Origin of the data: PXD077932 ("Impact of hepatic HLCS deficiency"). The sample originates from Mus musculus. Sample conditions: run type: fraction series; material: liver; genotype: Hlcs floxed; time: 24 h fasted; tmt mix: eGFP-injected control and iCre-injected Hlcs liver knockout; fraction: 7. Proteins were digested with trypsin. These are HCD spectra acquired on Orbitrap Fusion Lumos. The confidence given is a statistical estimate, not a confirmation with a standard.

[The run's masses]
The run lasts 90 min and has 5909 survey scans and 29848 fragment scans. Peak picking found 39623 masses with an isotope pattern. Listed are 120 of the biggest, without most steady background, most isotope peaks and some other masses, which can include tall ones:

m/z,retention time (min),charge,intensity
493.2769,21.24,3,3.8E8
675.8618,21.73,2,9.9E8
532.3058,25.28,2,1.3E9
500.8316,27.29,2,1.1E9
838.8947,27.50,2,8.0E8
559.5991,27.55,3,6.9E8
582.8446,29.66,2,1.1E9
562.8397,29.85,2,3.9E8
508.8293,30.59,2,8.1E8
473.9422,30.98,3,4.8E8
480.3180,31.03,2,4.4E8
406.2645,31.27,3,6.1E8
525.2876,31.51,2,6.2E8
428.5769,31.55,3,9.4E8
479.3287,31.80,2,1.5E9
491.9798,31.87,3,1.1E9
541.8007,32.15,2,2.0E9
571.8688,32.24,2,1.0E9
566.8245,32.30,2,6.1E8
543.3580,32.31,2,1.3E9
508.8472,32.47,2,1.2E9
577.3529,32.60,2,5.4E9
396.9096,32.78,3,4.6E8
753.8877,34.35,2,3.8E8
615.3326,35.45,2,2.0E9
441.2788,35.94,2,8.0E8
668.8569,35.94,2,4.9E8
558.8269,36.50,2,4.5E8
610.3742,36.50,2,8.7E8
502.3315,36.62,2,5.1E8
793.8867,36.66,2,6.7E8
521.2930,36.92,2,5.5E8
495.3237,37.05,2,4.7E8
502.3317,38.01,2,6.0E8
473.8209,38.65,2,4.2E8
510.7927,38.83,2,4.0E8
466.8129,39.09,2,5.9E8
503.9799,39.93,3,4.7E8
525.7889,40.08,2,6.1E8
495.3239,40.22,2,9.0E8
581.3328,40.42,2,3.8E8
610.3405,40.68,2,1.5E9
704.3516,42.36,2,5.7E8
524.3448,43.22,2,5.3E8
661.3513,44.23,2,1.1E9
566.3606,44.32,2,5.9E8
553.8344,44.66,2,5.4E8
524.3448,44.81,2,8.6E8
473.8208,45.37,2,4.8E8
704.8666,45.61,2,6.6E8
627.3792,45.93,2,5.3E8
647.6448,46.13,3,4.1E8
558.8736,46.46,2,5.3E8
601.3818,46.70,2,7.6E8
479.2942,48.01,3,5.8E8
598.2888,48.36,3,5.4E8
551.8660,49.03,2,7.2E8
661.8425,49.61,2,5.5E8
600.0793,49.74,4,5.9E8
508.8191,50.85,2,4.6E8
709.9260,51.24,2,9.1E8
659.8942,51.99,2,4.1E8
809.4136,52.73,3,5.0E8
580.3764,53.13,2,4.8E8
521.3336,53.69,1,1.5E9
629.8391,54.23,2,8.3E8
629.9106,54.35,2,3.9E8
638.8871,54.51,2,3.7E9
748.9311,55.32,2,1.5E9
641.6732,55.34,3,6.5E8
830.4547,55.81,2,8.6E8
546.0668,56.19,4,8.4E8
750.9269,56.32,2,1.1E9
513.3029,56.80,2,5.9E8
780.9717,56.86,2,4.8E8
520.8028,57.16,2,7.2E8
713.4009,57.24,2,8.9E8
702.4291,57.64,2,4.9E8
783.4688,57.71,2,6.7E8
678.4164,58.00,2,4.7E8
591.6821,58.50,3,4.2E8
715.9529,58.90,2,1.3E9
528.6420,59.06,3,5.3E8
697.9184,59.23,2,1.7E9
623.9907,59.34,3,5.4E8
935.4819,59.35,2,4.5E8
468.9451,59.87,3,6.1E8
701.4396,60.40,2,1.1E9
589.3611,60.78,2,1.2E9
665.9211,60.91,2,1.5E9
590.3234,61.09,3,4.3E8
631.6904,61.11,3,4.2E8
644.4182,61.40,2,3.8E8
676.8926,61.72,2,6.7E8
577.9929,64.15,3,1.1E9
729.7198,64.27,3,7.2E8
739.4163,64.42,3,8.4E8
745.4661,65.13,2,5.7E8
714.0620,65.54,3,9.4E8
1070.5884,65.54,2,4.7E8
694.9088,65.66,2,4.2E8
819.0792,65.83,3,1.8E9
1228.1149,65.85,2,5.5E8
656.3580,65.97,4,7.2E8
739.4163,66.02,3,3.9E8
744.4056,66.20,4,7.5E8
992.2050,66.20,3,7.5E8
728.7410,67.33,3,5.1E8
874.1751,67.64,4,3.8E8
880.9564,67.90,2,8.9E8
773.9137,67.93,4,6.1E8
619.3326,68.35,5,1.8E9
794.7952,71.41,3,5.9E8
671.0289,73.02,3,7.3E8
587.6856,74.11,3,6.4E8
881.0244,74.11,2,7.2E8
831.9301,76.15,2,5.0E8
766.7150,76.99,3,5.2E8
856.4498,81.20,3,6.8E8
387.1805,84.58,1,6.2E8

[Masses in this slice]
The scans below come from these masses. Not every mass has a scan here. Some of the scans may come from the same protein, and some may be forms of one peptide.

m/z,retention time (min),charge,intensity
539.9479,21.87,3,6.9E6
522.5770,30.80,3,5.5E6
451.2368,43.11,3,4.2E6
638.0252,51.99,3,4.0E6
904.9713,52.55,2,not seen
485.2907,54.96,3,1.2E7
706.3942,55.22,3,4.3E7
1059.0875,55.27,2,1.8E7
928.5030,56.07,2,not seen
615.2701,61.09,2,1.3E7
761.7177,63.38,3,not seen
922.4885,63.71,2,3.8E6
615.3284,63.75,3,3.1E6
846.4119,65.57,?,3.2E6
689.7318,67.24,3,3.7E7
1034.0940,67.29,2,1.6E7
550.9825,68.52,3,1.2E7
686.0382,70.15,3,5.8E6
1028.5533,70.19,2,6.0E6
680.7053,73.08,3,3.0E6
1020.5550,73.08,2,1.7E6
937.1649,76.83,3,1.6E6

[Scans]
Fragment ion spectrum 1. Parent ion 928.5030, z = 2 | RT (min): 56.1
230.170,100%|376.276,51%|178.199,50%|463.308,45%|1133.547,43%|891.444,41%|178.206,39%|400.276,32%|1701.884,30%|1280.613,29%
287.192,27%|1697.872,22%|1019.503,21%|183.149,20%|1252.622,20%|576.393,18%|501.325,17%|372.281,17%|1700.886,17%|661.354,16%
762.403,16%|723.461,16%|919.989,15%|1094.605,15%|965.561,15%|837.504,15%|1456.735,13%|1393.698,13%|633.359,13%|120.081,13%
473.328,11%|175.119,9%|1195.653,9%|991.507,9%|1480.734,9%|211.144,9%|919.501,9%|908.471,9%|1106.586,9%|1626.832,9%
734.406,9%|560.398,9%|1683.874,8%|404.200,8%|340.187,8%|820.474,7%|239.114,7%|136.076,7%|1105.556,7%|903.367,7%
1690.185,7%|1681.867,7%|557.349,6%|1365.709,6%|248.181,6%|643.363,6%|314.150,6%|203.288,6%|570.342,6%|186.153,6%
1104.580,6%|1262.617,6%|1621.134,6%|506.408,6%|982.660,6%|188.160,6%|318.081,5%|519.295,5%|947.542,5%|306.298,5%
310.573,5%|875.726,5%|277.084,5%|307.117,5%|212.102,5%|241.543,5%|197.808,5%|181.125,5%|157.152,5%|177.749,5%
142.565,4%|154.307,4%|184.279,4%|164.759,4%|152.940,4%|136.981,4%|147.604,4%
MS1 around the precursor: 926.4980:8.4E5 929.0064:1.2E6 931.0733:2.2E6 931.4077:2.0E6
Putative IDs: {"[TMT6plex]-GLTC[Carbamidomethyl]TEQNFISK[TMT6plex]": 0.99}
Protein: S-formylglutathione hydrolase (Esd, Q9R0P3)
Assignments: 230.170 (intact tag), 376.276 (y1), 463.308 (y2), 1133.547 (b8), 891.444 (b6), 400.276 (b2), 1280.613 (b9), 287.192 (b1), 1019.503 (b7), 1252.622 (a9), 576.393 (y3), 501.325 (b3), 372.281 (a2), 661.354 (b4), 762.403 (b5), 723.461 (y4), 919.989 (parent-NH3²⁺), 1094.605 (y7), 965.561 (y6), 837.504 (y5), 1456.735 (y10), 1393.698 (b10), 633.359 (a4), 120.081 (Imm-F), 473.328 (a3), 1195.653 (y8), 991.507 (a7), 1480.734 (b11), 919.501 (parent-H2O²⁺), 734.406 (a5), 820.474 (y5-NH3), 1105.556 (a8), 1365.709 (a10)

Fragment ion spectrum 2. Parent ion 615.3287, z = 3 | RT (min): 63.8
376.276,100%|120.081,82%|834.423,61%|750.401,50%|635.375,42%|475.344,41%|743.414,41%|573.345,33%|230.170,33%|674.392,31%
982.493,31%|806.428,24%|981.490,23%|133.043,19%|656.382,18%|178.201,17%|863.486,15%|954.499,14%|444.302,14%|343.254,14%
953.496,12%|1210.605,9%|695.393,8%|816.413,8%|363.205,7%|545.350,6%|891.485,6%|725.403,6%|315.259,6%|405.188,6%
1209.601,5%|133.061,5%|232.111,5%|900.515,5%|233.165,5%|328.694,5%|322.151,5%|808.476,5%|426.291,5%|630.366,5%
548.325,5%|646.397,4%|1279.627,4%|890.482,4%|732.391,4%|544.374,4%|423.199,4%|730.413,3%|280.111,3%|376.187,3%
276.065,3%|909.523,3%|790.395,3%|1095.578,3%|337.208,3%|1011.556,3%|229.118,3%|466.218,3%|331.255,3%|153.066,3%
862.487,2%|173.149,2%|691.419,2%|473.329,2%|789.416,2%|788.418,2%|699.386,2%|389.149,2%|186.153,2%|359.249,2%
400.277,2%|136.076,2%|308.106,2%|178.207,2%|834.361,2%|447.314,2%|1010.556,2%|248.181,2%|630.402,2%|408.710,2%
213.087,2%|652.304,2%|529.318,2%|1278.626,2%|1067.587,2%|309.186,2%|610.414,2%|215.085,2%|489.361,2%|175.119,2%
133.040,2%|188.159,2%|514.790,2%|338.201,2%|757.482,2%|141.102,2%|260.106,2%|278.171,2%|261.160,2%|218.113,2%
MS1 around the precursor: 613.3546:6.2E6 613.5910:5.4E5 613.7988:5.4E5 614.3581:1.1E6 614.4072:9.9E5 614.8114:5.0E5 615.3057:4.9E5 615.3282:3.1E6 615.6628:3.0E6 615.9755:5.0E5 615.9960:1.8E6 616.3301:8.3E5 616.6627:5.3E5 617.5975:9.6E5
Putative IDs: {"[TMT6plex]-LTETC[Carbamidomethyl]FLDC[Carbamidomethyl]VK[TMT6plex]": 0.99}
Protein: Mitochondrial import inner membrane translocase subunit Tim9 (Timm9, Q9WV98)
Assignments: 376.276 (y1), 120.081 (Imm-F), 834.423 (b5), 750.401 (y4), 635.375 (y3), 475.344 (y2), 573.345 (b3), 230.170 (intact tag), 674.392 (b4), 806.428 (a5), 981.490 (b6), 133.043 (Imm-C(cam)), 656.382 (b4-H2O), 863.486 (y5), 444.302 (b2), 343.254 (b1), 953.496 (a6), 816.413 (b5-H2O), 545.350 (a3), 315.259 (a1), 1209.601 (b8), 232.111 (internal C[Carbamidomethyl]V-CO), 233.165 (internal FL-CO), 426.291 (b2-H2O), 646.397 (a4), 732.391 (y4-H2O), 280.111 (internal C[Carbamidomethyl]F-CO), 376.187 (internal FLD), 276.065 (internal DC[Carbamidomethyl]), 229.118 (internal LD), 389.149 (internal LDC[Carbamidomethyl]), 359.249 (y1-NH3), 308.106 (internal C[Carbamidomethyl]F), 1010.556 (y6), 260.106 (internal C[Carbamidomethyl]V), 261.160 (internal FL)

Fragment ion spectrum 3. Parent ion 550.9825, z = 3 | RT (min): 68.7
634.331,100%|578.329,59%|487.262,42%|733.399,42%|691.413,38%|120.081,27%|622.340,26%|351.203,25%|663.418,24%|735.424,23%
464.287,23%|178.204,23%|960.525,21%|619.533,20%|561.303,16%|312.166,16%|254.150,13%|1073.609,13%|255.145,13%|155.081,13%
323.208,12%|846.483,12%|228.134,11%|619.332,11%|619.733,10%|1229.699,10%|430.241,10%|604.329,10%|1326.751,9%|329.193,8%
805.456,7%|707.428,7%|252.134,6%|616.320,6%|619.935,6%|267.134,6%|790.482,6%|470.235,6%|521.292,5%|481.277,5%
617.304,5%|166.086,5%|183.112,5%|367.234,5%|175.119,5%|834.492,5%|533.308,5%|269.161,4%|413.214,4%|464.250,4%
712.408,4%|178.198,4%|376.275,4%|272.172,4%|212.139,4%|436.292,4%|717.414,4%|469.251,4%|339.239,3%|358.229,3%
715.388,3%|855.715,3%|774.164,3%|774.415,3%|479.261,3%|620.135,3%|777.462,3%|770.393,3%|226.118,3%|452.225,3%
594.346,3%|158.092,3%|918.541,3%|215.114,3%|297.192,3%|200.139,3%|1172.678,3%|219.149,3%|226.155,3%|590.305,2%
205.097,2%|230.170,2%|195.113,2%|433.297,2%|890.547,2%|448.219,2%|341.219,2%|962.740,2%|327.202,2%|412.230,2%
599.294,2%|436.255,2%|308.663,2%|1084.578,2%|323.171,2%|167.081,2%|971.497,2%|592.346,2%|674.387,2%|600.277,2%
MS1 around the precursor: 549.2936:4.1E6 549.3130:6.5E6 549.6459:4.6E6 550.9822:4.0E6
Putative IDs: {"AGVPPGVINIVFGTGPR": 0.99}
Protein: 2-aminomuconic semialdehyde dehydrogenase (Aldh8a1, Q8BH00)
Assignments: 634.331 (y6), 578.329 (b7), 487.262 (y5), 733.399 (y7), 691.413 (b8), 120.081 (Imm-F), 351.203 (internal GVPP), 663.418 (a8), 464.287 (internal PPGVI), 960.525 (y9), 312.166 (y3-NH3), 254.150 (internal GVP), 1073.609 (y10), 255.145 (y2-NH3), 155.081 (internal PG), 846.483 (y8), 228.134 (b3), 1229.699 (y12), 430.241 (y4), 1326.751 (y13), 329.193 (y3), 805.456 (b9), 252.134 (internal PPG), 616.320 (y6-H2O), 470.235 (y5-NH3), 481.277 (internal PGVIN), 617.304 (y6-NH3), 367.234 (internal PGVI), 175.119 (y1), 413.214 (y4-NH3), 712.408 (y14²⁺), 272.172 (y2), 469.251 (y5-H2O), 715.388 (y7-H2O), 479.261 (b6), 777.462 (a9), 158.092 (y1-NH3), 918.541 (b10), 200.139 (a3), 1172.678 (y11), 205.097 (internal FG), 195.113 (internal PP), 890.547 (a10), 341.219 (internal INI), 327.202 (internal VIN), 412.230 (y4-H2O), 308.663 (y6-H2O²⁺)

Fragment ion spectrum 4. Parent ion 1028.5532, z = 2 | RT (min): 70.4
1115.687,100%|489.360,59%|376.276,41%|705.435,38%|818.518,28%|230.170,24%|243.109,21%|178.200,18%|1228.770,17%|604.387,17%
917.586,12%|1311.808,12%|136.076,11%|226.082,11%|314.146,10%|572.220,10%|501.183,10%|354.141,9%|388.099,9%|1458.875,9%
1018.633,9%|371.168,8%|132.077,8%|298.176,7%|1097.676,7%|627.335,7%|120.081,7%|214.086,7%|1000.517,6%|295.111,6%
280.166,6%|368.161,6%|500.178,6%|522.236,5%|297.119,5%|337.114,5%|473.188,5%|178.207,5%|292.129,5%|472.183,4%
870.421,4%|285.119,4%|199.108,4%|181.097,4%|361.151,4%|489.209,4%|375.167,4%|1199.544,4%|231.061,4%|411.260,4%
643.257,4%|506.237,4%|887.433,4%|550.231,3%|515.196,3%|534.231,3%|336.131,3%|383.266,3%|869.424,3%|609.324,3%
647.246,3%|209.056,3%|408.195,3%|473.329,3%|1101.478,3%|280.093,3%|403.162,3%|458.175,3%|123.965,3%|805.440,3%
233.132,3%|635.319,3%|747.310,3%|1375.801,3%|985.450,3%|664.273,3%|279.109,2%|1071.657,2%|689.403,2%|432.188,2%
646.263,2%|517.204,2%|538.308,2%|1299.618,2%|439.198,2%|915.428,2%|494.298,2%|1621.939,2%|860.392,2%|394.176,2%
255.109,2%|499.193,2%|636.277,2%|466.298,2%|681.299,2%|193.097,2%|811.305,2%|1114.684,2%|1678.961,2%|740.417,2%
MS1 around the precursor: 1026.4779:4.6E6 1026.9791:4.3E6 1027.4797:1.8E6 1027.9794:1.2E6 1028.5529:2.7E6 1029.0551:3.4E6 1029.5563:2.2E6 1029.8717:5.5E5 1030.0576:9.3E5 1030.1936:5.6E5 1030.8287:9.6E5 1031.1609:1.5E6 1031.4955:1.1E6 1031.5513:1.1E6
Putative IDs: {"NQAGYFM[Oxidation]LPTVITDIK[TMT6plex]": 0.99}
Protein: 2-aminomuconic semialdehyde dehydrogenase (Aldh8a1, Q8BH00)
Assignments: 1115.687 (y8), 489.360 (y2), 376.276 (y1), 705.435 (y4), 818.518 (y5), 230.170 (intact tag), 243.109 (b2), 1228.770 (y9), 604.387 (y3), 917.586 (y6), 1311.808 (y10-CH4SO), 136.076 (Imm-Y), 226.082 (b2-NH3), 314.146 (b3), 354.141 (b4-NH3), 1458.875 (y11-CH4SO), 1018.633 (y7), 371.168 (b4), 298.176 (internal PTV), 1097.676 (y8-H2O), 627.335 (internal PTVITD), 120.081 (Imm-F), 295.111 (internal FM[Oxidation]), 280.166 (internal PTV-H2O), 368.161 (internal GYF), 297.119 (b3-NH3), 292.129 (internal AGY), 199.108 (internal PT), 181.097 (internal PT-H2O), 411.260 (internal LPTV), 506.237 (a5), 515.196 (internal GYFM[Oxidation]), 534.231 (b5), 408.195 (internal FM[Oxidation]L), 458.175 (internal YFM[Oxidation]), 1375.801 (y10), 664.273 (b6-NH3), 517.204 (b5-NH3), 439.198 (internal AGYF), 1621.939 (y12-CH4SO), 681.299 (b6), 811.305 (b7-NH3), 1678.961 (y13-CH4SO)

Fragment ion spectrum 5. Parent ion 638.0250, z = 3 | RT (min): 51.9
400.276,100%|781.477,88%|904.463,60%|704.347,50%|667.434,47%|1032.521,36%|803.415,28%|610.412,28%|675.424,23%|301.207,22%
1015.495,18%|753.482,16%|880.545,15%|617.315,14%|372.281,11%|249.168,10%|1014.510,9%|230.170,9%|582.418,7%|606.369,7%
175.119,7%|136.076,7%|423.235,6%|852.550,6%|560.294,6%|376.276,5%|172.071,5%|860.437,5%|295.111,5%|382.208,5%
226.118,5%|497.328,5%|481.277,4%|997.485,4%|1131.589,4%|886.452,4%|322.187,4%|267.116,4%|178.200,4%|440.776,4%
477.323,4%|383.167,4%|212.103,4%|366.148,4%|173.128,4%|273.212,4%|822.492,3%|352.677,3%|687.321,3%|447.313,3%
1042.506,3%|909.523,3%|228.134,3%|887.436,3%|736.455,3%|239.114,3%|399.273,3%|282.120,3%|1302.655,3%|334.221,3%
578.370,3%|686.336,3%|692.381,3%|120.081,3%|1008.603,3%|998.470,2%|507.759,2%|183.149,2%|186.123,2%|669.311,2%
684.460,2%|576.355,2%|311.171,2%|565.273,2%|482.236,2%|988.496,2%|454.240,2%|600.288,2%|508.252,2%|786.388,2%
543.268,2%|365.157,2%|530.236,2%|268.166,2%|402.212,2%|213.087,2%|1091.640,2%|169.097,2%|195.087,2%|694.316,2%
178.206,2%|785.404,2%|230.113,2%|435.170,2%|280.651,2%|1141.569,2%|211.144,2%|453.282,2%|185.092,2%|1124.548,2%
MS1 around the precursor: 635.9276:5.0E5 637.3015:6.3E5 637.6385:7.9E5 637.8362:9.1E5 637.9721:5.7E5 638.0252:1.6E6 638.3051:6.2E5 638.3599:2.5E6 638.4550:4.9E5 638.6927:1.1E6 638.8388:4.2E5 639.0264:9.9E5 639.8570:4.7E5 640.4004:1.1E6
Putative IDs: {"[TMT6plex]-AVPLGNVQTVSGHTFR": 0.99}
Protein: O-phosphoseryl-tRNA(Sec) selenium transferase (Sepsecs, Q6P6M7)
Assignments: 400.276 (b2), 781.477 (b6), 904.463 (y8), 704.347 (y6), 667.434 (b5), 1032.521 (y9), 803.415 (y7), 610.412 (b4), 301.207 (b1), 1015.495 (y9-NH3), 753.482 (a6), 880.545 (b7), 617.315 (y5), 372.281 (a2), 1014.510 (y9-H2O), 230.170 (intact tag), 582.418 (a4), 175.119 (y1), 423.235 (y3), 852.550 (a7), 560.294 (y4), 172.071 (internal GN), 382.208 (internal PLGN), 497.328 (b3), 481.277 (internal PLGNV), 1131.589 (y10), 886.452 (y8-H2O), 322.187 (y2), 383.167 (internal SGHT), 212.103 (internal QT-H2O), 273.212 (a1), 352.677 (y6²⁺), 687.321 (y6-NH3), 228.134 (internal VQ), 887.436 (y8-NH3), 239.114 (internal HT), 282.120 (internal SGH), 1302.655 (y12), 686.336 (y6-H2O), 120.081 (Imm-F), 1008.603 (b8), 507.759 (y9-H2O²⁺), 183.149 (internal PL-CO), 600.288 (y5-NH3), 508.252 (y9-NH3²⁺), 786.388 (y7-NH3), 543.268 (y4-NH3), 268.166 (internal PLG), 402.212 (y7²⁺), 1091.640 (b9-H2O), 195.087 (internal GH), 785.404 (y7-H2O), 230.113 (internal QT), 280.651 (y4²⁺), 211.144 (internal PL)

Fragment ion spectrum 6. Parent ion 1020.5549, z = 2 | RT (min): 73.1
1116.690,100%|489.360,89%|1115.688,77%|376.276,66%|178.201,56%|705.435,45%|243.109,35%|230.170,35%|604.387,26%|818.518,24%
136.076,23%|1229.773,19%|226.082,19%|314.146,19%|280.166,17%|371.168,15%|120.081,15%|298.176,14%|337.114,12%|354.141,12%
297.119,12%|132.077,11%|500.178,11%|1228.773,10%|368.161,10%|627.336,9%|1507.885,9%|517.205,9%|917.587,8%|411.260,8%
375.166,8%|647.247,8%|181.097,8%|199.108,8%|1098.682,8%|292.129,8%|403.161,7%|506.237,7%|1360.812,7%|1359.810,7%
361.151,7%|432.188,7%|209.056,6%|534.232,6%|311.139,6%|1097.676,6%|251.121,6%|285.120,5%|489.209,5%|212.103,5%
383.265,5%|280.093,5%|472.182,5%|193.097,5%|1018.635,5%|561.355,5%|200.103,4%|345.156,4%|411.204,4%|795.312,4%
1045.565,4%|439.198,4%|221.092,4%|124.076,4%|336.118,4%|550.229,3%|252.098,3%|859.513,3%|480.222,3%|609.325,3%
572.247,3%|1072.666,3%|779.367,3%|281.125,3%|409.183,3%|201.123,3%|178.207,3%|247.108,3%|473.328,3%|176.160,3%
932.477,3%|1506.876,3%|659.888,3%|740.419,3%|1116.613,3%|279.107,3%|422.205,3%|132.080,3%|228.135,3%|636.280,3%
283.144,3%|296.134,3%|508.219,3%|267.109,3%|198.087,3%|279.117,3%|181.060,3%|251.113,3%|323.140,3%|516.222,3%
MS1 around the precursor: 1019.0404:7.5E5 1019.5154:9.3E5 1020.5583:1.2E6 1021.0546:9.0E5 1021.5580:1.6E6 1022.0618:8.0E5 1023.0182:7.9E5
Compared with scan 4, this peptide measures about 16.00 Da lighter. Recurring here: scan 4's y2, y3, y4, y5, y6, y7, y8 and y9. Moved by the same mass: that scan's y10 to 1359.810.
Putative IDs: {"NQAGYFMLPTVITDIK[TMT6plex]": 0.99}
Protein: 2-aminomuconic semialdehyde dehydrogenase (Aldh8a1, Q8BH00)
Assignments: 1116.690 (y8 iso1), 489.360 (y2), 1115.688 (y8), 376.276 (y1), 705.435 (y4), 243.109 (b2), 230.170 (intact tag), 604.387 (y3), 818.518 (y5), 136.076 (Imm-Y), 226.082 (b2-NH3), 314.146 (b3), 280.166 (internal PTV-H2O), 371.168 (b4), 120.081 (Imm-F), 298.176 (internal PTV), 354.141 (b4-NH3), 297.119 (b3-NH3), 1228.773 (y9), 368.161 (internal GYF), 627.336 (internal PTVITD), 517.205 (b5-NH3), 917.587 (y6), 411.260 (internal LPTV), 181.097 (internal PT-H2O), 199.108 (internal PT), 292.129 (internal AGY), 506.237 (a5), 1360.812 (y10 iso1), 1359.810 (y10), 534.232 (b5), 311.139 (internal YF), 1097.676 (y8-H2O), 251.121 (internal FM-CO), 193.097 (internal GY-CO), 1018.635 (y7), 200.103 (internal QA), 795.312 (b7-NH3), 439.198 (internal AGYF), 221.092 (internal GY), 201.123 (internal TV), 1506.876 (y11), 283.144 (internal YF-CO), 296.134 (b3-H2O), 279.117 (internal FM), 516.222 (b5-H2O)

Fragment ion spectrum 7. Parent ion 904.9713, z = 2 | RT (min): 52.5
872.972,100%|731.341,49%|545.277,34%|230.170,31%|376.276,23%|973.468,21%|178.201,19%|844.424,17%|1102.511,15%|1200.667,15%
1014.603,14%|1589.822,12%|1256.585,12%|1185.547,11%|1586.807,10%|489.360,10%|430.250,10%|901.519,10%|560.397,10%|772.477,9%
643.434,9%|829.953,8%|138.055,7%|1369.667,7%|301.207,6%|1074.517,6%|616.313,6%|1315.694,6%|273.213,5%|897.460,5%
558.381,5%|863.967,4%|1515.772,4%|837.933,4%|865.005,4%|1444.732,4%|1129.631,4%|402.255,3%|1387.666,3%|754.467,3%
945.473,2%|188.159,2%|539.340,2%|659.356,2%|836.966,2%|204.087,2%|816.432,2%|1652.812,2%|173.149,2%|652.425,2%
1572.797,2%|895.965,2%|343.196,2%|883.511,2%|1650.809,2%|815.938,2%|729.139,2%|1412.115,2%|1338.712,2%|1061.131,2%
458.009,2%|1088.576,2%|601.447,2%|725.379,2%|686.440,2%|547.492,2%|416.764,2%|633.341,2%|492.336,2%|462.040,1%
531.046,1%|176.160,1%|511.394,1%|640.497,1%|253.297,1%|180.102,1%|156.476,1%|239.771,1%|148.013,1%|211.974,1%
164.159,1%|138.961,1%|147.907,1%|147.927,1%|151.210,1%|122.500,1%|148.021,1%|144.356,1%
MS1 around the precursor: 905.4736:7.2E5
Putative IDs: {"[TMT6plex]-AEDADIEEM[Oxidation]ALK[TMT6plex]": 0.99}
Protein: O-phosphoseryl-tRNA(Sec) selenium transferase (Sepsecs, Q6P6M7)
Assignments: 872.972 (parent-CH4SO²⁺), 731.341 (b5), 545.277 (b3), 230.170 (intact tag), 376.276 (y1), 973.468 (b7), 844.424 (b6), 1102.511 (b8), 1200.667 (y9-CH4SO), 1014.603 (y7-CH4SO), 1256.585 (b10-CH4SO), 1185.547 (b9-CH4SO), 489.360 (y2), 430.250 (b2), 901.519 (y6-CH4SO), 560.397 (y3), 772.477 (y5-CH4SO), 643.434 (y4-CH4SO), 1369.667 (b11-CH4SO), 301.207 (b1), 1074.517 (a8), 616.313 (b4), 1315.694 (y10-CH4SO), 273.213 (a1), 1444.732 (y11-CH4SO), 1129.631 (y8-CH4SO), 402.255 (a2), 945.473 (a7), 816.432 (a6), 895.965 (parent-H2O²⁺)

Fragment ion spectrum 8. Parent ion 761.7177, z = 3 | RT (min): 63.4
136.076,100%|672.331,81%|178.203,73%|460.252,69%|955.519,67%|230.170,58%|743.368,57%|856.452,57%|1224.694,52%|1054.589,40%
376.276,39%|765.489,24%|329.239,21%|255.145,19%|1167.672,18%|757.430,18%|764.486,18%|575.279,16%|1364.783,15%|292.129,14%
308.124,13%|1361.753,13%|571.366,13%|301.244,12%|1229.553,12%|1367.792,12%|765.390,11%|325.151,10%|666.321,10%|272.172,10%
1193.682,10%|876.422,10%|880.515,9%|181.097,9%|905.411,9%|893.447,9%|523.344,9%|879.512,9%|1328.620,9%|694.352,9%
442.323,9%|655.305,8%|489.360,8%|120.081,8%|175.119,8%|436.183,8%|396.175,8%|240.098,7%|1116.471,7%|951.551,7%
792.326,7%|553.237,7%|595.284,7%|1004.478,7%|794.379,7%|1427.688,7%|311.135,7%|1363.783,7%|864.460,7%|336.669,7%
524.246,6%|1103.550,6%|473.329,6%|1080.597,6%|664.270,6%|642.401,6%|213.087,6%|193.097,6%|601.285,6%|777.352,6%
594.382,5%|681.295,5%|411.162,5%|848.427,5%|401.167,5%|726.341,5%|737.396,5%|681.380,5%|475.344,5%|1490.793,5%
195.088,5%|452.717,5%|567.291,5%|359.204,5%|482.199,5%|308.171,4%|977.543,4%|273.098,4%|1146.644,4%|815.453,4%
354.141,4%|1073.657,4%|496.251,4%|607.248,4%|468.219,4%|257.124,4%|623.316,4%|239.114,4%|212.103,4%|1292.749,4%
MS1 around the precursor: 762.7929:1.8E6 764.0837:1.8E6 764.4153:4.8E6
Putative IDs: {"SGYQQAASEHGLVVIAPDTSPR": 0.99}
Protein: S-formylglutathione hydrolase (Esd, Q9R0P3)
Assignments: 136.076 (Imm-Y), 672.331 (y6), 460.252 (y4), 955.519 (y9), 743.368 (y7), 856.452 (y8), 1224.694 (y12), 1054.589 (y10), 255.145 (y2-NH3), 1167.672 (y11), 575.279 (y5), 292.129 (internal YQ), 308.124 (b3), 1361.753 (y13), 1229.553 (b12), 272.172 (y2), 1328.620 (b13), 655.305 (y6-NH3), 175.119 (y1), 436.183 (b4), 1116.471 (b11), 1427.688 (b14), 336.669 (y6²⁺), 213.087 (internal PD), 411.162 (internal SEHG), 401.167 (internal PDTS), 726.341 (y7-NH3), 681.380 (y13²⁺), 1490.793 (y14), 195.088 (internal HG), 359.204 (y3), 308.171 (internal HGL), 354.141 (internal SEH), 257.124 (internal QQ)

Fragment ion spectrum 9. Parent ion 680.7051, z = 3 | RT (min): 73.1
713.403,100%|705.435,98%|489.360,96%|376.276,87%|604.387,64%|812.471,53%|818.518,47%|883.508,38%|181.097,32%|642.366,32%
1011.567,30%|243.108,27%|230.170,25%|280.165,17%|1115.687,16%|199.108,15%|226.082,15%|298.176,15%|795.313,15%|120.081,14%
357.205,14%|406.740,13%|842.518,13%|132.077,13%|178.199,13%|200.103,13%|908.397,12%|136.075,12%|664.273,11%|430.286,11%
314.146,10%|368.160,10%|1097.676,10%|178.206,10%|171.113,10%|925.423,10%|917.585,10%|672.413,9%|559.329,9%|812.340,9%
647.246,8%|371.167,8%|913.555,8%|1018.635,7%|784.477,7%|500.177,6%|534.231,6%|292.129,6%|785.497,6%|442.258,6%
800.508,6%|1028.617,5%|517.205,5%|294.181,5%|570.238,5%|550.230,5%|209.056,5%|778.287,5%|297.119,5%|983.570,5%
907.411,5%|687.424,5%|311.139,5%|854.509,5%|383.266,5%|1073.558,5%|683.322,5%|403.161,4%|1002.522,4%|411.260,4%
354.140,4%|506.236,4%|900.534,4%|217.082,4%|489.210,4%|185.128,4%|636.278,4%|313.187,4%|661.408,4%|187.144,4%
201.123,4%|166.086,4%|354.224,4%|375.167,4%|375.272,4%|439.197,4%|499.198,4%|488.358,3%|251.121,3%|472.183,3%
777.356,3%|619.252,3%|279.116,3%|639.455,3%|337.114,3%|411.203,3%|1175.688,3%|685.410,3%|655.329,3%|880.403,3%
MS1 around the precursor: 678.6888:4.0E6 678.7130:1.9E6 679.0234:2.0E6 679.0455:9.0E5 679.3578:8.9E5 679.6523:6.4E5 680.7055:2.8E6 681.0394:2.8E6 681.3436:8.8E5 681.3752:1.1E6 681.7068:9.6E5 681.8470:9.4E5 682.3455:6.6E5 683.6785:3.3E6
The same neutral mass as scan 6, at another charge and at about the same time. Recurring here: that scan's y1, y2, y3, y4, y5, y6, y7 and y8.
Putative IDs: {"NQAGYFMLPTVITDIK[TMT6plex]": 0.99}
Protein: 2-aminomuconic semialdehyde dehydrogenase (Aldh8a1, Q8BH00)
Assignments: 705.435 (y4), 489.360 (y2), 376.276 (y1), 604.387 (y3), 818.518 (y5), 181.097 (internal PT-H2O), 243.108 (b2), 230.170 (intact tag), 280.165 (internal PTV-H2O), 1115.687 (y8), 199.108 (internal PT), 226.082 (b2-NH3), 298.176 (internal PTV), 795.313 (b7-NH3), 120.081 (Imm-F), 200.103 (internal QA), 908.397 (b8-NH3), 136.075 (Imm-Y), 664.273 (b6-NH3), 314.146 (b3), 368.160 (internal GYF), 1097.676 (y8-H2O), 171.113 (internal PT-CO), 925.423 (b8), 917.585 (y6), 812.340 (b7), 371.167 (b4), 1018.635 (y7), 534.231 (b5), 292.129 (internal AGY), 800.508 (y5-H2O), 517.205 (b5-NH3), 294.181 (y3-NH3²⁺), 297.119 (b3-NH3), 907.411 (b8-H2O), 687.424 (y4-H2O), 311.139 (internal YF), 411.260 (internal LPTV), 354.140 (b4-NH3), 506.236 (a5), 217.082 (internal TD), 201.123 (internal TV), 439.197 (internal AGYF), 499.198 (internal GYFM), 251.121 (internal FM-CO), 279.116 (internal FM)

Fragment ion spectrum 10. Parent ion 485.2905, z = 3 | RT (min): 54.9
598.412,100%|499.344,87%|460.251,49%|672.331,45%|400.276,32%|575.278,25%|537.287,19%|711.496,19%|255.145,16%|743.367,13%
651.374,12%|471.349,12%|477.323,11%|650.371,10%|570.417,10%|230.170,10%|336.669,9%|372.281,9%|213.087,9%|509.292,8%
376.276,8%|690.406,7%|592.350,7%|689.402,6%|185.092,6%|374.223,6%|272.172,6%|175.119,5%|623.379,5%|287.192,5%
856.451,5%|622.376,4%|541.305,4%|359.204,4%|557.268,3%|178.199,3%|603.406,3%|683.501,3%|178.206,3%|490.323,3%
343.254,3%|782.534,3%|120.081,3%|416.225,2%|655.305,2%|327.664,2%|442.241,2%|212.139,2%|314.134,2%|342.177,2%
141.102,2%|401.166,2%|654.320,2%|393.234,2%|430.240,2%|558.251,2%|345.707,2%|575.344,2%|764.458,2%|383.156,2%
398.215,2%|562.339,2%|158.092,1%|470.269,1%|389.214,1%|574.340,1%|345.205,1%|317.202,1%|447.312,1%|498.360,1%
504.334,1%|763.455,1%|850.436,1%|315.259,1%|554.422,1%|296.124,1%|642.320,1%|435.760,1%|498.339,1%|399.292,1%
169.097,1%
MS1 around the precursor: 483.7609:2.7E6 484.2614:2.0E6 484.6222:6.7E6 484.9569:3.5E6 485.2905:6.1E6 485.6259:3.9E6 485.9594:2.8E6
Against scan 8, this peptide measures about 829.28 Da lighter. Recurring here: scan 8's y2, y3, y4, y5, y6, y6²⁺, y7 and y8. Moved by the same mass: scan 8's b11 to 287.192 (b1 here), b12 to 400.276 (b2 here), b13 to 499.344 (b3 here), b14 to 598.412 (b4 here).
Putative IDs: {"[TMT6plex]-GLVVIAPDTSPR": 0.99}
Protein: S-formylglutathione hydrolase (Esd, Q9R0P3)
Assignments: 598.412 (b4), 499.344 (b3), 460.251 (y4), 672.331 (y6), 400.276 (b2), 575.278 (y5), 711.496 (b5), 255.145 (y2-NH3), 743.367 (y7), 471.349 (a3), 570.417 (a4), 230.170 (intact tag), 336.669 (y6²⁺), 372.281 (a2), 213.087 (internal PD), 185.092 (internal SP), 272.172 (y2), 175.119 (y1), 287.192 (b1), 856.451 (y8), 359.204 (y3), 557.268 (y5-H2O), 683.501 (a5), 782.534 (b6), 655.305 (y6-NH3), 327.664 (y6-H2O²⁺), 442.241 (y4-H2O), 314.134 (internal PDT), 342.177 (y3-NH3), 141.102 (internal AP-CO), 401.166 (internal PDTS), 654.320 (y6-H2O), 558.251 (y5-NH3), 158.092 (y1-NH3), 296.124 (internal PDT-H2O), 169.097 (internal AP)

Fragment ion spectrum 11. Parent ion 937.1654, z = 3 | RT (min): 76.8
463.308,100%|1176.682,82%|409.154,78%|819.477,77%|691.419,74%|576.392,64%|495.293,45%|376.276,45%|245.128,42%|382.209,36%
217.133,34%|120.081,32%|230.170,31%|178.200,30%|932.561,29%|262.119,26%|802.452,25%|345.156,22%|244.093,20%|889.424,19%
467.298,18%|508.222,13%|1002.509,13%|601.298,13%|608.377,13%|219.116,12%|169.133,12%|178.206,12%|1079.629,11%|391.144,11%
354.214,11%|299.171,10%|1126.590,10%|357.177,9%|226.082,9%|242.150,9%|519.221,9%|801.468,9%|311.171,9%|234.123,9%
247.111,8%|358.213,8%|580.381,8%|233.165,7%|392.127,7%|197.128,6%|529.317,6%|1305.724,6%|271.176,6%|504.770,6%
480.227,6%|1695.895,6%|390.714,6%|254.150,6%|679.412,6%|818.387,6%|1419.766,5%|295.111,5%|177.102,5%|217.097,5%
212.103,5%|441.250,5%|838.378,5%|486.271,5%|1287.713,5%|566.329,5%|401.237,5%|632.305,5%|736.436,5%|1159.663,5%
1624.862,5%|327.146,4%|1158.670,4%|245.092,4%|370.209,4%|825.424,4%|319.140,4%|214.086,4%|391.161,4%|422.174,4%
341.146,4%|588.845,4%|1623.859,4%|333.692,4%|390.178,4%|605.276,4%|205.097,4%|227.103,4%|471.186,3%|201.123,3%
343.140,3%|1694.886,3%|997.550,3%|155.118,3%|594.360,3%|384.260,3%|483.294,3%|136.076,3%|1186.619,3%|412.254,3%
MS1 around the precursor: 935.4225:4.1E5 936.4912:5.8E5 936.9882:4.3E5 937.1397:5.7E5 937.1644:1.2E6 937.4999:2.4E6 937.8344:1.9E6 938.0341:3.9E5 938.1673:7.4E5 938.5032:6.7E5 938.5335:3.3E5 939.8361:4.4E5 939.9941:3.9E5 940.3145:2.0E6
Putative IDs: {"NFM[Oxidation]VPVGGAIIAGFNEPFIQDISK[TMT6plex]": 0.99}
Protein: O-phosphoseryl-tRNA(Sec) selenium transferase (Sepsecs, Q6P6M7)
Assignments: 463.308 (y2), 1176.682 (y8), 409.154 (b3), 819.477 (y5), 691.419 (y4), 576.392 (y3), 495.293 (internal PVGGAI), 376.276 (y1), 245.128 (internal PF), 382.209 (internal PVGGA), 217.133 (internal PF-CO), 120.081 (Imm-F), 230.170 (intact tag), 932.561 (y6), 262.119 (b2), 802.452 (y5-NH3), 345.156 (b3-CH4SO), 244.093 (internal NE), 889.424 (b9), 508.222 (b4), 1002.509 (b10), 601.298 (internal PFIQD), 219.116 (internal M[Oxidation]V-CO), 169.133 (internal VP-CO), 1079.629 (y7), 391.144 (b3-H2O), 299.171 (internal GGAI), 357.177 (internal IQD), 226.082 (internal NE-H2O), 242.150 (internal IQ), 801.468 (y5-H2O), 311.171 (internal PVGG), 234.123 (a2), 247.111 (internal M[Oxidation]V), 358.213 (internal PFI), 392.127 (b3-NH3), 197.128 (internal VP), 1305.724 (y9), 480.227 (a4), 1695.895 (y13 iso1), 254.150 (internal PVG), 818.387 (b8), 1419.766 (y10), 295.111 (internal FM[Oxidation]), 177.102 (internal GF-CO), 486.271 (internal PFIQ), 1287.713 (y9-H2O), 401.237 (y5-H2O²⁺), 1159.663 (y8-NH3), 1624.862 (y12 iso1), 1158.670 (y8-H2O), 245.092 (b2-NH3), 825.424 (b9-CH4SO), 319.140 (internal GFN), 391.161 (internal FNE), 341.146 (internal NEP), 588.845 (y8²⁺), 1623.859 (y12), 390.178 (internal AGFN), 605.276 (b5), 205.097 (internal GF), 227.103 (internal EP), 201.123 (internal IS), 1694.886 (y13), 1186.619 (b12)

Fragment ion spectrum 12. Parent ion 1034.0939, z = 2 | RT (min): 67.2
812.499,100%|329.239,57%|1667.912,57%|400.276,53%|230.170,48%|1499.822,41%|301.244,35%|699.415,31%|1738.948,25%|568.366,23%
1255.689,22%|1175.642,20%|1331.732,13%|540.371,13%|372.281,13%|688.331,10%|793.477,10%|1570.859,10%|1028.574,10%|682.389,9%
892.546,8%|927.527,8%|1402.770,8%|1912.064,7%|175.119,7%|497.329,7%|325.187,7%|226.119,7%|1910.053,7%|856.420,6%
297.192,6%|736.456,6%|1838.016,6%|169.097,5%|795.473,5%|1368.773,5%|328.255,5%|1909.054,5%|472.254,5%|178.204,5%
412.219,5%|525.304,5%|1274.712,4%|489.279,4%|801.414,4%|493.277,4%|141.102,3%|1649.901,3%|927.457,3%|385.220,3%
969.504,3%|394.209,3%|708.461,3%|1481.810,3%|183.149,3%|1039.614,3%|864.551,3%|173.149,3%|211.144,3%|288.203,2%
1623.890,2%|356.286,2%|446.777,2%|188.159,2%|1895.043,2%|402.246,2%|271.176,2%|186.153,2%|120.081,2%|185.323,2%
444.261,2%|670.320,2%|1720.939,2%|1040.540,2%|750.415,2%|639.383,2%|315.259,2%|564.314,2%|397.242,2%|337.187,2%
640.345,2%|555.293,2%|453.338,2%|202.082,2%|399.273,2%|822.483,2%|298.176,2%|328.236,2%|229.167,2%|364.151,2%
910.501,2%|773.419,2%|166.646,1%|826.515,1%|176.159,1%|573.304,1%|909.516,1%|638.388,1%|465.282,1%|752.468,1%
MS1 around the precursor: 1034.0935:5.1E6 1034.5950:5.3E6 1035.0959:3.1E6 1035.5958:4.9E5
Putative IDs: {"[TMT6plex]-VAPAPAGVFTDIPISNIR": 0.99}
Protein: Dihydrolipoyllysine-residue acetyltransferase component of pyruvate dehydrogenase complex, mitochondrial (Dlat, Q8BMF4)
Assignments: 812.499 (y7), 329.239 (b1), 1667.912 (y16), 400.276 (b2), 230.170 (intact tag), 1499.822 (y14), 301.244 (a1), 699.415 (y6), 1738.948 (y17), 568.366 (b4), 1255.689 (b11), 1175.642 (y10), 1331.732 (y12), 540.371 (a4), 372.281 (a2), 793.477 (b7), 1570.859 (y15), 1028.574 (y9), 682.389 (y6-NH3), 892.546 (b8), 927.527 (y8), 1402.770 (y13), 175.119 (y1), 497.329 (b3), 325.187 (internal PAGV), 226.119 (internal PAG), 736.456 (b6), 169.097 (internal AP), 795.473 (y7-NH3), 1368.773 (b12), 472.254 (y4-NH3), 412.219 (internal PISN), 525.304 (internal PISNI), 1274.712 (y11), 489.279 (y4), 493.277 (internal PAPAGV), 141.102 (internal AP-CO), 1649.901 (y16-H2O), 385.220 (y3-NH3), 394.209 (internal PAPAG), 708.461 (a6), 1481.810 (y14-H2O), 183.149 (internal IP-CO), 1039.614 (b9), 864.551 (a8), 211.144 (internal IP), 288.203 (y2), 402.246 (y3), 271.176 (y2-NH3), 120.081 (Imm-F), 1720.939 (y17-H2O), 750.415 (y14²⁺), 337.187 (internal APAP), 202.082 (internal SN), 298.176 (internal PIS), 364.151 (internal FTD), 910.501 (y8-NH3), 573.304 (internal PAGVFT), 909.516 (y8-H2O)

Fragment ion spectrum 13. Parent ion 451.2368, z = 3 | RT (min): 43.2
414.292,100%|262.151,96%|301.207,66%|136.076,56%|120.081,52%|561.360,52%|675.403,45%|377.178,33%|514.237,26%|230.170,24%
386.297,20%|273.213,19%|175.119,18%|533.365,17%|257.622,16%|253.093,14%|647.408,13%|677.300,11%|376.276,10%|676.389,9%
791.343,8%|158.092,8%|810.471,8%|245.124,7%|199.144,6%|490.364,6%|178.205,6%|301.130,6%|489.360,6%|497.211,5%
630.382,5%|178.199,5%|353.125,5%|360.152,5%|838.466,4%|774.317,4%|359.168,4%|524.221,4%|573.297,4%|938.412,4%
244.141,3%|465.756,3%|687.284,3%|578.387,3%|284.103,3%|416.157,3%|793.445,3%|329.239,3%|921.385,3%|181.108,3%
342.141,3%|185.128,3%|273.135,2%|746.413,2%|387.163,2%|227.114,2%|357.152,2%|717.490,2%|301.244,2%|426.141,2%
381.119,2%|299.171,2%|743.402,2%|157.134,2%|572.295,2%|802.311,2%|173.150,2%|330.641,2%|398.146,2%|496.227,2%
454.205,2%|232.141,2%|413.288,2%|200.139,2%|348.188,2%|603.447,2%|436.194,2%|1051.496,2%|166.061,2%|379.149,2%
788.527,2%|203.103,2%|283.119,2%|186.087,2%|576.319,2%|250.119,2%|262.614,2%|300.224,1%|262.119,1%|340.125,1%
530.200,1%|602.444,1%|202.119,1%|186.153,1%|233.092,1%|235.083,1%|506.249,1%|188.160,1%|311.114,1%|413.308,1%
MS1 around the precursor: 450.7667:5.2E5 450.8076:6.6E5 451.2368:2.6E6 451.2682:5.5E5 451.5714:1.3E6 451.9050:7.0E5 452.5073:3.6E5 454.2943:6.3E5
Putative IDs: {"[TMT6plex]-ALFNYHDSR": 0.99}
Protein: Septin-10 (Septin10, Q8C650)
Assignments: 414.292 (b2), 262.151 (y2), 301.207 (b1), 136.076 (Imm-Y), 120.081 (Imm-F), 561.360 (b3), 675.403 (b4), 377.178 (y3), 514.237 (y4), 230.170 (intact tag), 386.297 (a2), 273.213 (a1), 175.119 (y1), 533.365 (a3), 257.622 (y4²⁺), 253.093 (internal HD), 647.408 (a4), 677.300 (y5), 791.343 (y6), 158.092 (y1-NH3), 810.471 (a5), 245.124 (y2-NH3), 301.130 (internal YH), 497.211 (y4-NH3), 360.152 (y3-NH3), 838.466 (b5), 774.317 (y6-NH3), 359.168 (y3-H2O), 938.412 (y7), 244.141 (y2-H2O), 416.157 (internal YHD), 921.385 (y7-NH3), 273.135 (internal YH-CO), 330.641 (y5-NH3²⁺), 496.227 (y4-H2O), 1051.496 (y8), 262.119 (internal FN), 340.125 (internal HDS), 530.200 (internal NYHD)

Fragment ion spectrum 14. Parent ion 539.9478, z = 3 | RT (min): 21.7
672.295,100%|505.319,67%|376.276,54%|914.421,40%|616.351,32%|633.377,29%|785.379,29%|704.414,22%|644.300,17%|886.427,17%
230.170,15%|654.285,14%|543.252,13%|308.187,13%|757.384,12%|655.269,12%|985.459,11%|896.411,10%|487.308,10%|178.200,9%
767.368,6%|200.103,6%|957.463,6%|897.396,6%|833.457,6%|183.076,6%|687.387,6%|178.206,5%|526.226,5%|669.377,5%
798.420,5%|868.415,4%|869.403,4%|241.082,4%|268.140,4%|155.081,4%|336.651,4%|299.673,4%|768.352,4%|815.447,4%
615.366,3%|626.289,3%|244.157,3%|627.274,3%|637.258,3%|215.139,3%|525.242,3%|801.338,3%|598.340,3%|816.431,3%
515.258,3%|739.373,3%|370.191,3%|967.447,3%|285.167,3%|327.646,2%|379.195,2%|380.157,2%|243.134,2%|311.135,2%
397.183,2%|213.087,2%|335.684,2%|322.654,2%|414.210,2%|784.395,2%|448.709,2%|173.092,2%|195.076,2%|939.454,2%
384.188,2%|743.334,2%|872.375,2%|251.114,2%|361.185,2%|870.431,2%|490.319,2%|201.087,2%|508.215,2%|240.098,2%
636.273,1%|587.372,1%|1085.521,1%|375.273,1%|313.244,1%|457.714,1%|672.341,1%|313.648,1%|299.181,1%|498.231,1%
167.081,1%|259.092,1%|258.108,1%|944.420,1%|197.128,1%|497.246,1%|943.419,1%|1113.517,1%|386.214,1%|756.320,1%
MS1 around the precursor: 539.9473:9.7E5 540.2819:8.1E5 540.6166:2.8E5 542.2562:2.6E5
Putative IDs: {"QREEEIEAQEK[TMT6plex]": 0.99}
Protein: DnaJ homolog subfamily C member 8 (Dnajc8, Q6NZB0)
Assignments: 672.295 (b5), 505.319 (y2), 376.276 (y1), 914.421 (b7), 616.351 (y3-NH3), 633.377 (y3), 785.379 (b6), 704.414 (y4), 644.300 (a5), 886.427 (a7), 230.170 (intact tag), 654.285 (b5-H2O), 543.252 (b4), 308.187 (y3-H2O²⁺), 757.384 (a6), 655.269 (b5-NH3), 985.459 (b8), 896.411 (b7-H2O), 487.308 (y2-H2O), 767.368 (b6-H2O), 200.103 (internal AQ), 957.463 (a8), 897.396 (b7-NH3), 833.457 (y5), 183.076 (internal EA-H2O), 687.387 (y4-NH3), 526.226 (b4-NH3), 241.082 (internal EE-H2O), 268.140 (b2-NH3), 336.651 (b5²⁺), 768.352 (b6-NH3), 815.447 (y5-H2O), 615.366 (y3-H2O), 244.157 (y2-H2O²⁺), 215.139 (internal EI-CO), 525.242 (b4-H2O), 816.431 (y5-NH3), 515.258 (a4), 967.447 (b8-H2O), 285.167 (b2), 327.646 (b5-H2O²⁺), 243.134 (internal EI), 397.183 (b3-NH3), 414.210 (b3), 448.709 (b7-H2O²⁺), 173.092 (internal EA-CO), 384.188 (b6-H2O²⁺), 201.087 (internal EA), 240.098 (internal QE-H2O), 1085.521 (a9), 457.714 (b7²⁺), 259.092 (internal EE), 258.108 (internal QE), 1113.517 (b9), 386.214 (a3)

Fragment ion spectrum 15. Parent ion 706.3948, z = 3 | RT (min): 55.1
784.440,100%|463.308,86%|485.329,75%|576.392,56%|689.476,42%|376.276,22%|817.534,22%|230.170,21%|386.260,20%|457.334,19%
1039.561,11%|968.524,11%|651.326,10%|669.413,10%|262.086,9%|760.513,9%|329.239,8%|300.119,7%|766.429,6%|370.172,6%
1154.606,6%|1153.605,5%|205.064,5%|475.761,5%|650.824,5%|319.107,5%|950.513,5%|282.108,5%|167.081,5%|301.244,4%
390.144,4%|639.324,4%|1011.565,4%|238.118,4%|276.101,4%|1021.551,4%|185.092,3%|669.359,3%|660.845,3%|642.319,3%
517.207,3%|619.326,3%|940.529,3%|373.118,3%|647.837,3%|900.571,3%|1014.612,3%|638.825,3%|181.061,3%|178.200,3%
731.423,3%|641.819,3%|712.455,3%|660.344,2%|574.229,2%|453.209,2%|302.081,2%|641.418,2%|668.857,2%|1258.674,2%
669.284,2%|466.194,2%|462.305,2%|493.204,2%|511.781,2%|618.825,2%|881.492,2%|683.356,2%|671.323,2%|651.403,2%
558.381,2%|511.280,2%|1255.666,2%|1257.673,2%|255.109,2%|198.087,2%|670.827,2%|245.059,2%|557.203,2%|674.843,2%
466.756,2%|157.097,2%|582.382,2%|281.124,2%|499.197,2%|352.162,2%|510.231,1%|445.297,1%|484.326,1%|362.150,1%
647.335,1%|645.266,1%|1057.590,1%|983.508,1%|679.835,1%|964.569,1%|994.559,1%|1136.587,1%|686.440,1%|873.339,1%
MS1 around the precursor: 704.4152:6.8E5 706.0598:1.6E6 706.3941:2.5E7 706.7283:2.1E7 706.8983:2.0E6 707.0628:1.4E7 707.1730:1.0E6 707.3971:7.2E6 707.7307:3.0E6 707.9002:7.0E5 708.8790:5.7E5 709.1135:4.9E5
Putative IDs: {"[TMT6plex]-VGVPSDPSANM[Oxidation]GALISK[TMT6plex]": 0.99}
Protein: 2-aminomuconic semialdehyde dehydrogenase (Aldh8a1, Q8BH00)
Assignments: 784.440 (b6), 463.308 (y2), 485.329 (b3), 576.392 (y3), 689.476 (y4), 376.276 (y1), 817.534 (y6), 230.170 (intact tag), 386.260 (b2), 457.334 (a3), 1039.561 (b9), 968.524 (b8), 669.413 (b5), 262.086 (internal NM[Oxidation]), 760.513 (y5), 329.239 (b1), 300.119 (internal PSD), 766.429 (b6-H2O), 370.172 (internal PSAN), 1154.606 (b10 iso1), 1153.605 (b10), 205.064 (internal M[Oxidation]G), 319.107 (internal NM[Oxidation]G), 950.513 (b8-H2O), 282.108 (internal PSD-H2O), 167.081 (internal PS-H2O), 301.244 (a1), 390.144 (internal ANM[Oxidation]G), 1011.565 (a9), 276.101 (internal M[Oxidation]GA), 1021.551 (b9-H2O), 185.092 (internal PS), 517.207 (internal PSANM[Oxidation]), 940.529 (a8), 900.571 (y7-CH4SO), 1014.612 (y8-CH4SO), 574.229 (internal PSANM[Oxidation]G), 641.418 (a5), 881.492 (b7), 651.403 (b5-H2O), 558.381 (y3-H2O), 157.097 (internal GV), 582.382 (b4), 445.297 (y2-H2O), 964.569 (y7), 1136.587 (b10-NH3)

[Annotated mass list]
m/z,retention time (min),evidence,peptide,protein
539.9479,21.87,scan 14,QREEEIEAQEK[TMT6plex],Dnajc8
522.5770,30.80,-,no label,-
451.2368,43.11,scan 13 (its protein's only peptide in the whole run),[TMT6plex]-ALFNYHDSR,Septin10 (rests on one peptide)
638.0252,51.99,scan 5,[TMT6plex]-AVPLGNVQTVSGHTFR,Sepsecs
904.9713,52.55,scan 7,[TMT6plex]-AEDADIEEM[Oxidation]ALK[TMT6plex],Sepsecs
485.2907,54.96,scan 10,[TMT6plex]-GLVVIAPDTSPR,Esd
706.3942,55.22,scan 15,[TMT6plex]-VGVPSDPSANM[Oxidation]GALISK[TMT6plex],Aldh8a1
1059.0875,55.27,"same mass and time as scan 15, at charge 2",[TMT6plex]-VGVPSDPSANM[Oxidation]GALISK[TMT6plex],Aldh8a1
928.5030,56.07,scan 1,[TMT6plex]-GLTC[Carbamidomethyl]TEQNFISK[TMT6plex],Esd
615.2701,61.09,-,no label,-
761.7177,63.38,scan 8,SGYQQAASEHGLVVIAPDTSPR,Esd
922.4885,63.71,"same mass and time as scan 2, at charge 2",[TMT6plex]-LTETC[Carbamidomethyl]FLDC[Carbamidomethyl]VK[TMT6plex],Timm9
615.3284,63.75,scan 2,[TMT6plex]-LTETC[Carbamidomethyl]FLDC[Carbamidomethyl]VK[TMT6plex],Timm9
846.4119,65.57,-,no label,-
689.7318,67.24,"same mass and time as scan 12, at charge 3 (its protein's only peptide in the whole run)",[TMT6plex]-VAPAPAGVFTDIPISNIR,Dlat (rests on one peptide)
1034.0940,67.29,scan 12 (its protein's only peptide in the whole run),[TMT6plex]-VAPAPAGVFTDIPISNIR,Dlat (rests on one peptide)
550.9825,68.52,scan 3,AGVPPGVINIVFGTGPR,Aldh8a1
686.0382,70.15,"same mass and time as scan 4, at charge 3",NQAGYFM[Oxidation]LPTVITDIK[TMT6plex],Aldh8a1
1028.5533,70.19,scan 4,NQAGYFM[Oxidation]LPTVITDIK[TMT6plex],Aldh8a1
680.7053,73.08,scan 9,NQAGYFMLPTVITDIK[TMT6plex],Aldh8a1
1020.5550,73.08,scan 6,NQAGYFMLPTVITDIK[TMT6plex],Aldh8a1
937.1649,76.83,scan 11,NFM[Oxidation]VPVGGAIIAGFNEPFIQDISK[TMT6plex],Sepsecs

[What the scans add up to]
- Scans 1, 8 and 10: 3 peptides of S-formylglutathione hydrolase (Esd, Q9R0P3). These scans cover residues 53-86 of its 282 residues.
- Scans 3, 4, 6, 9 and 15: 3 peptides of 2-aminomuconic semialdehyde dehydrogenase (Aldh8a1, Q8BH00). These scans cover residues 197-213, 316-332 and 367-382 of its 487 residues.
- Scans 5, 7 and 11: 3 peptides of O-phosphoseryl-tRNA(Sec) selenium transferase (Sepsecs, Q6P6M7). These scans cover residues 285-308, 405-420 and 479-490 of its 504 residues.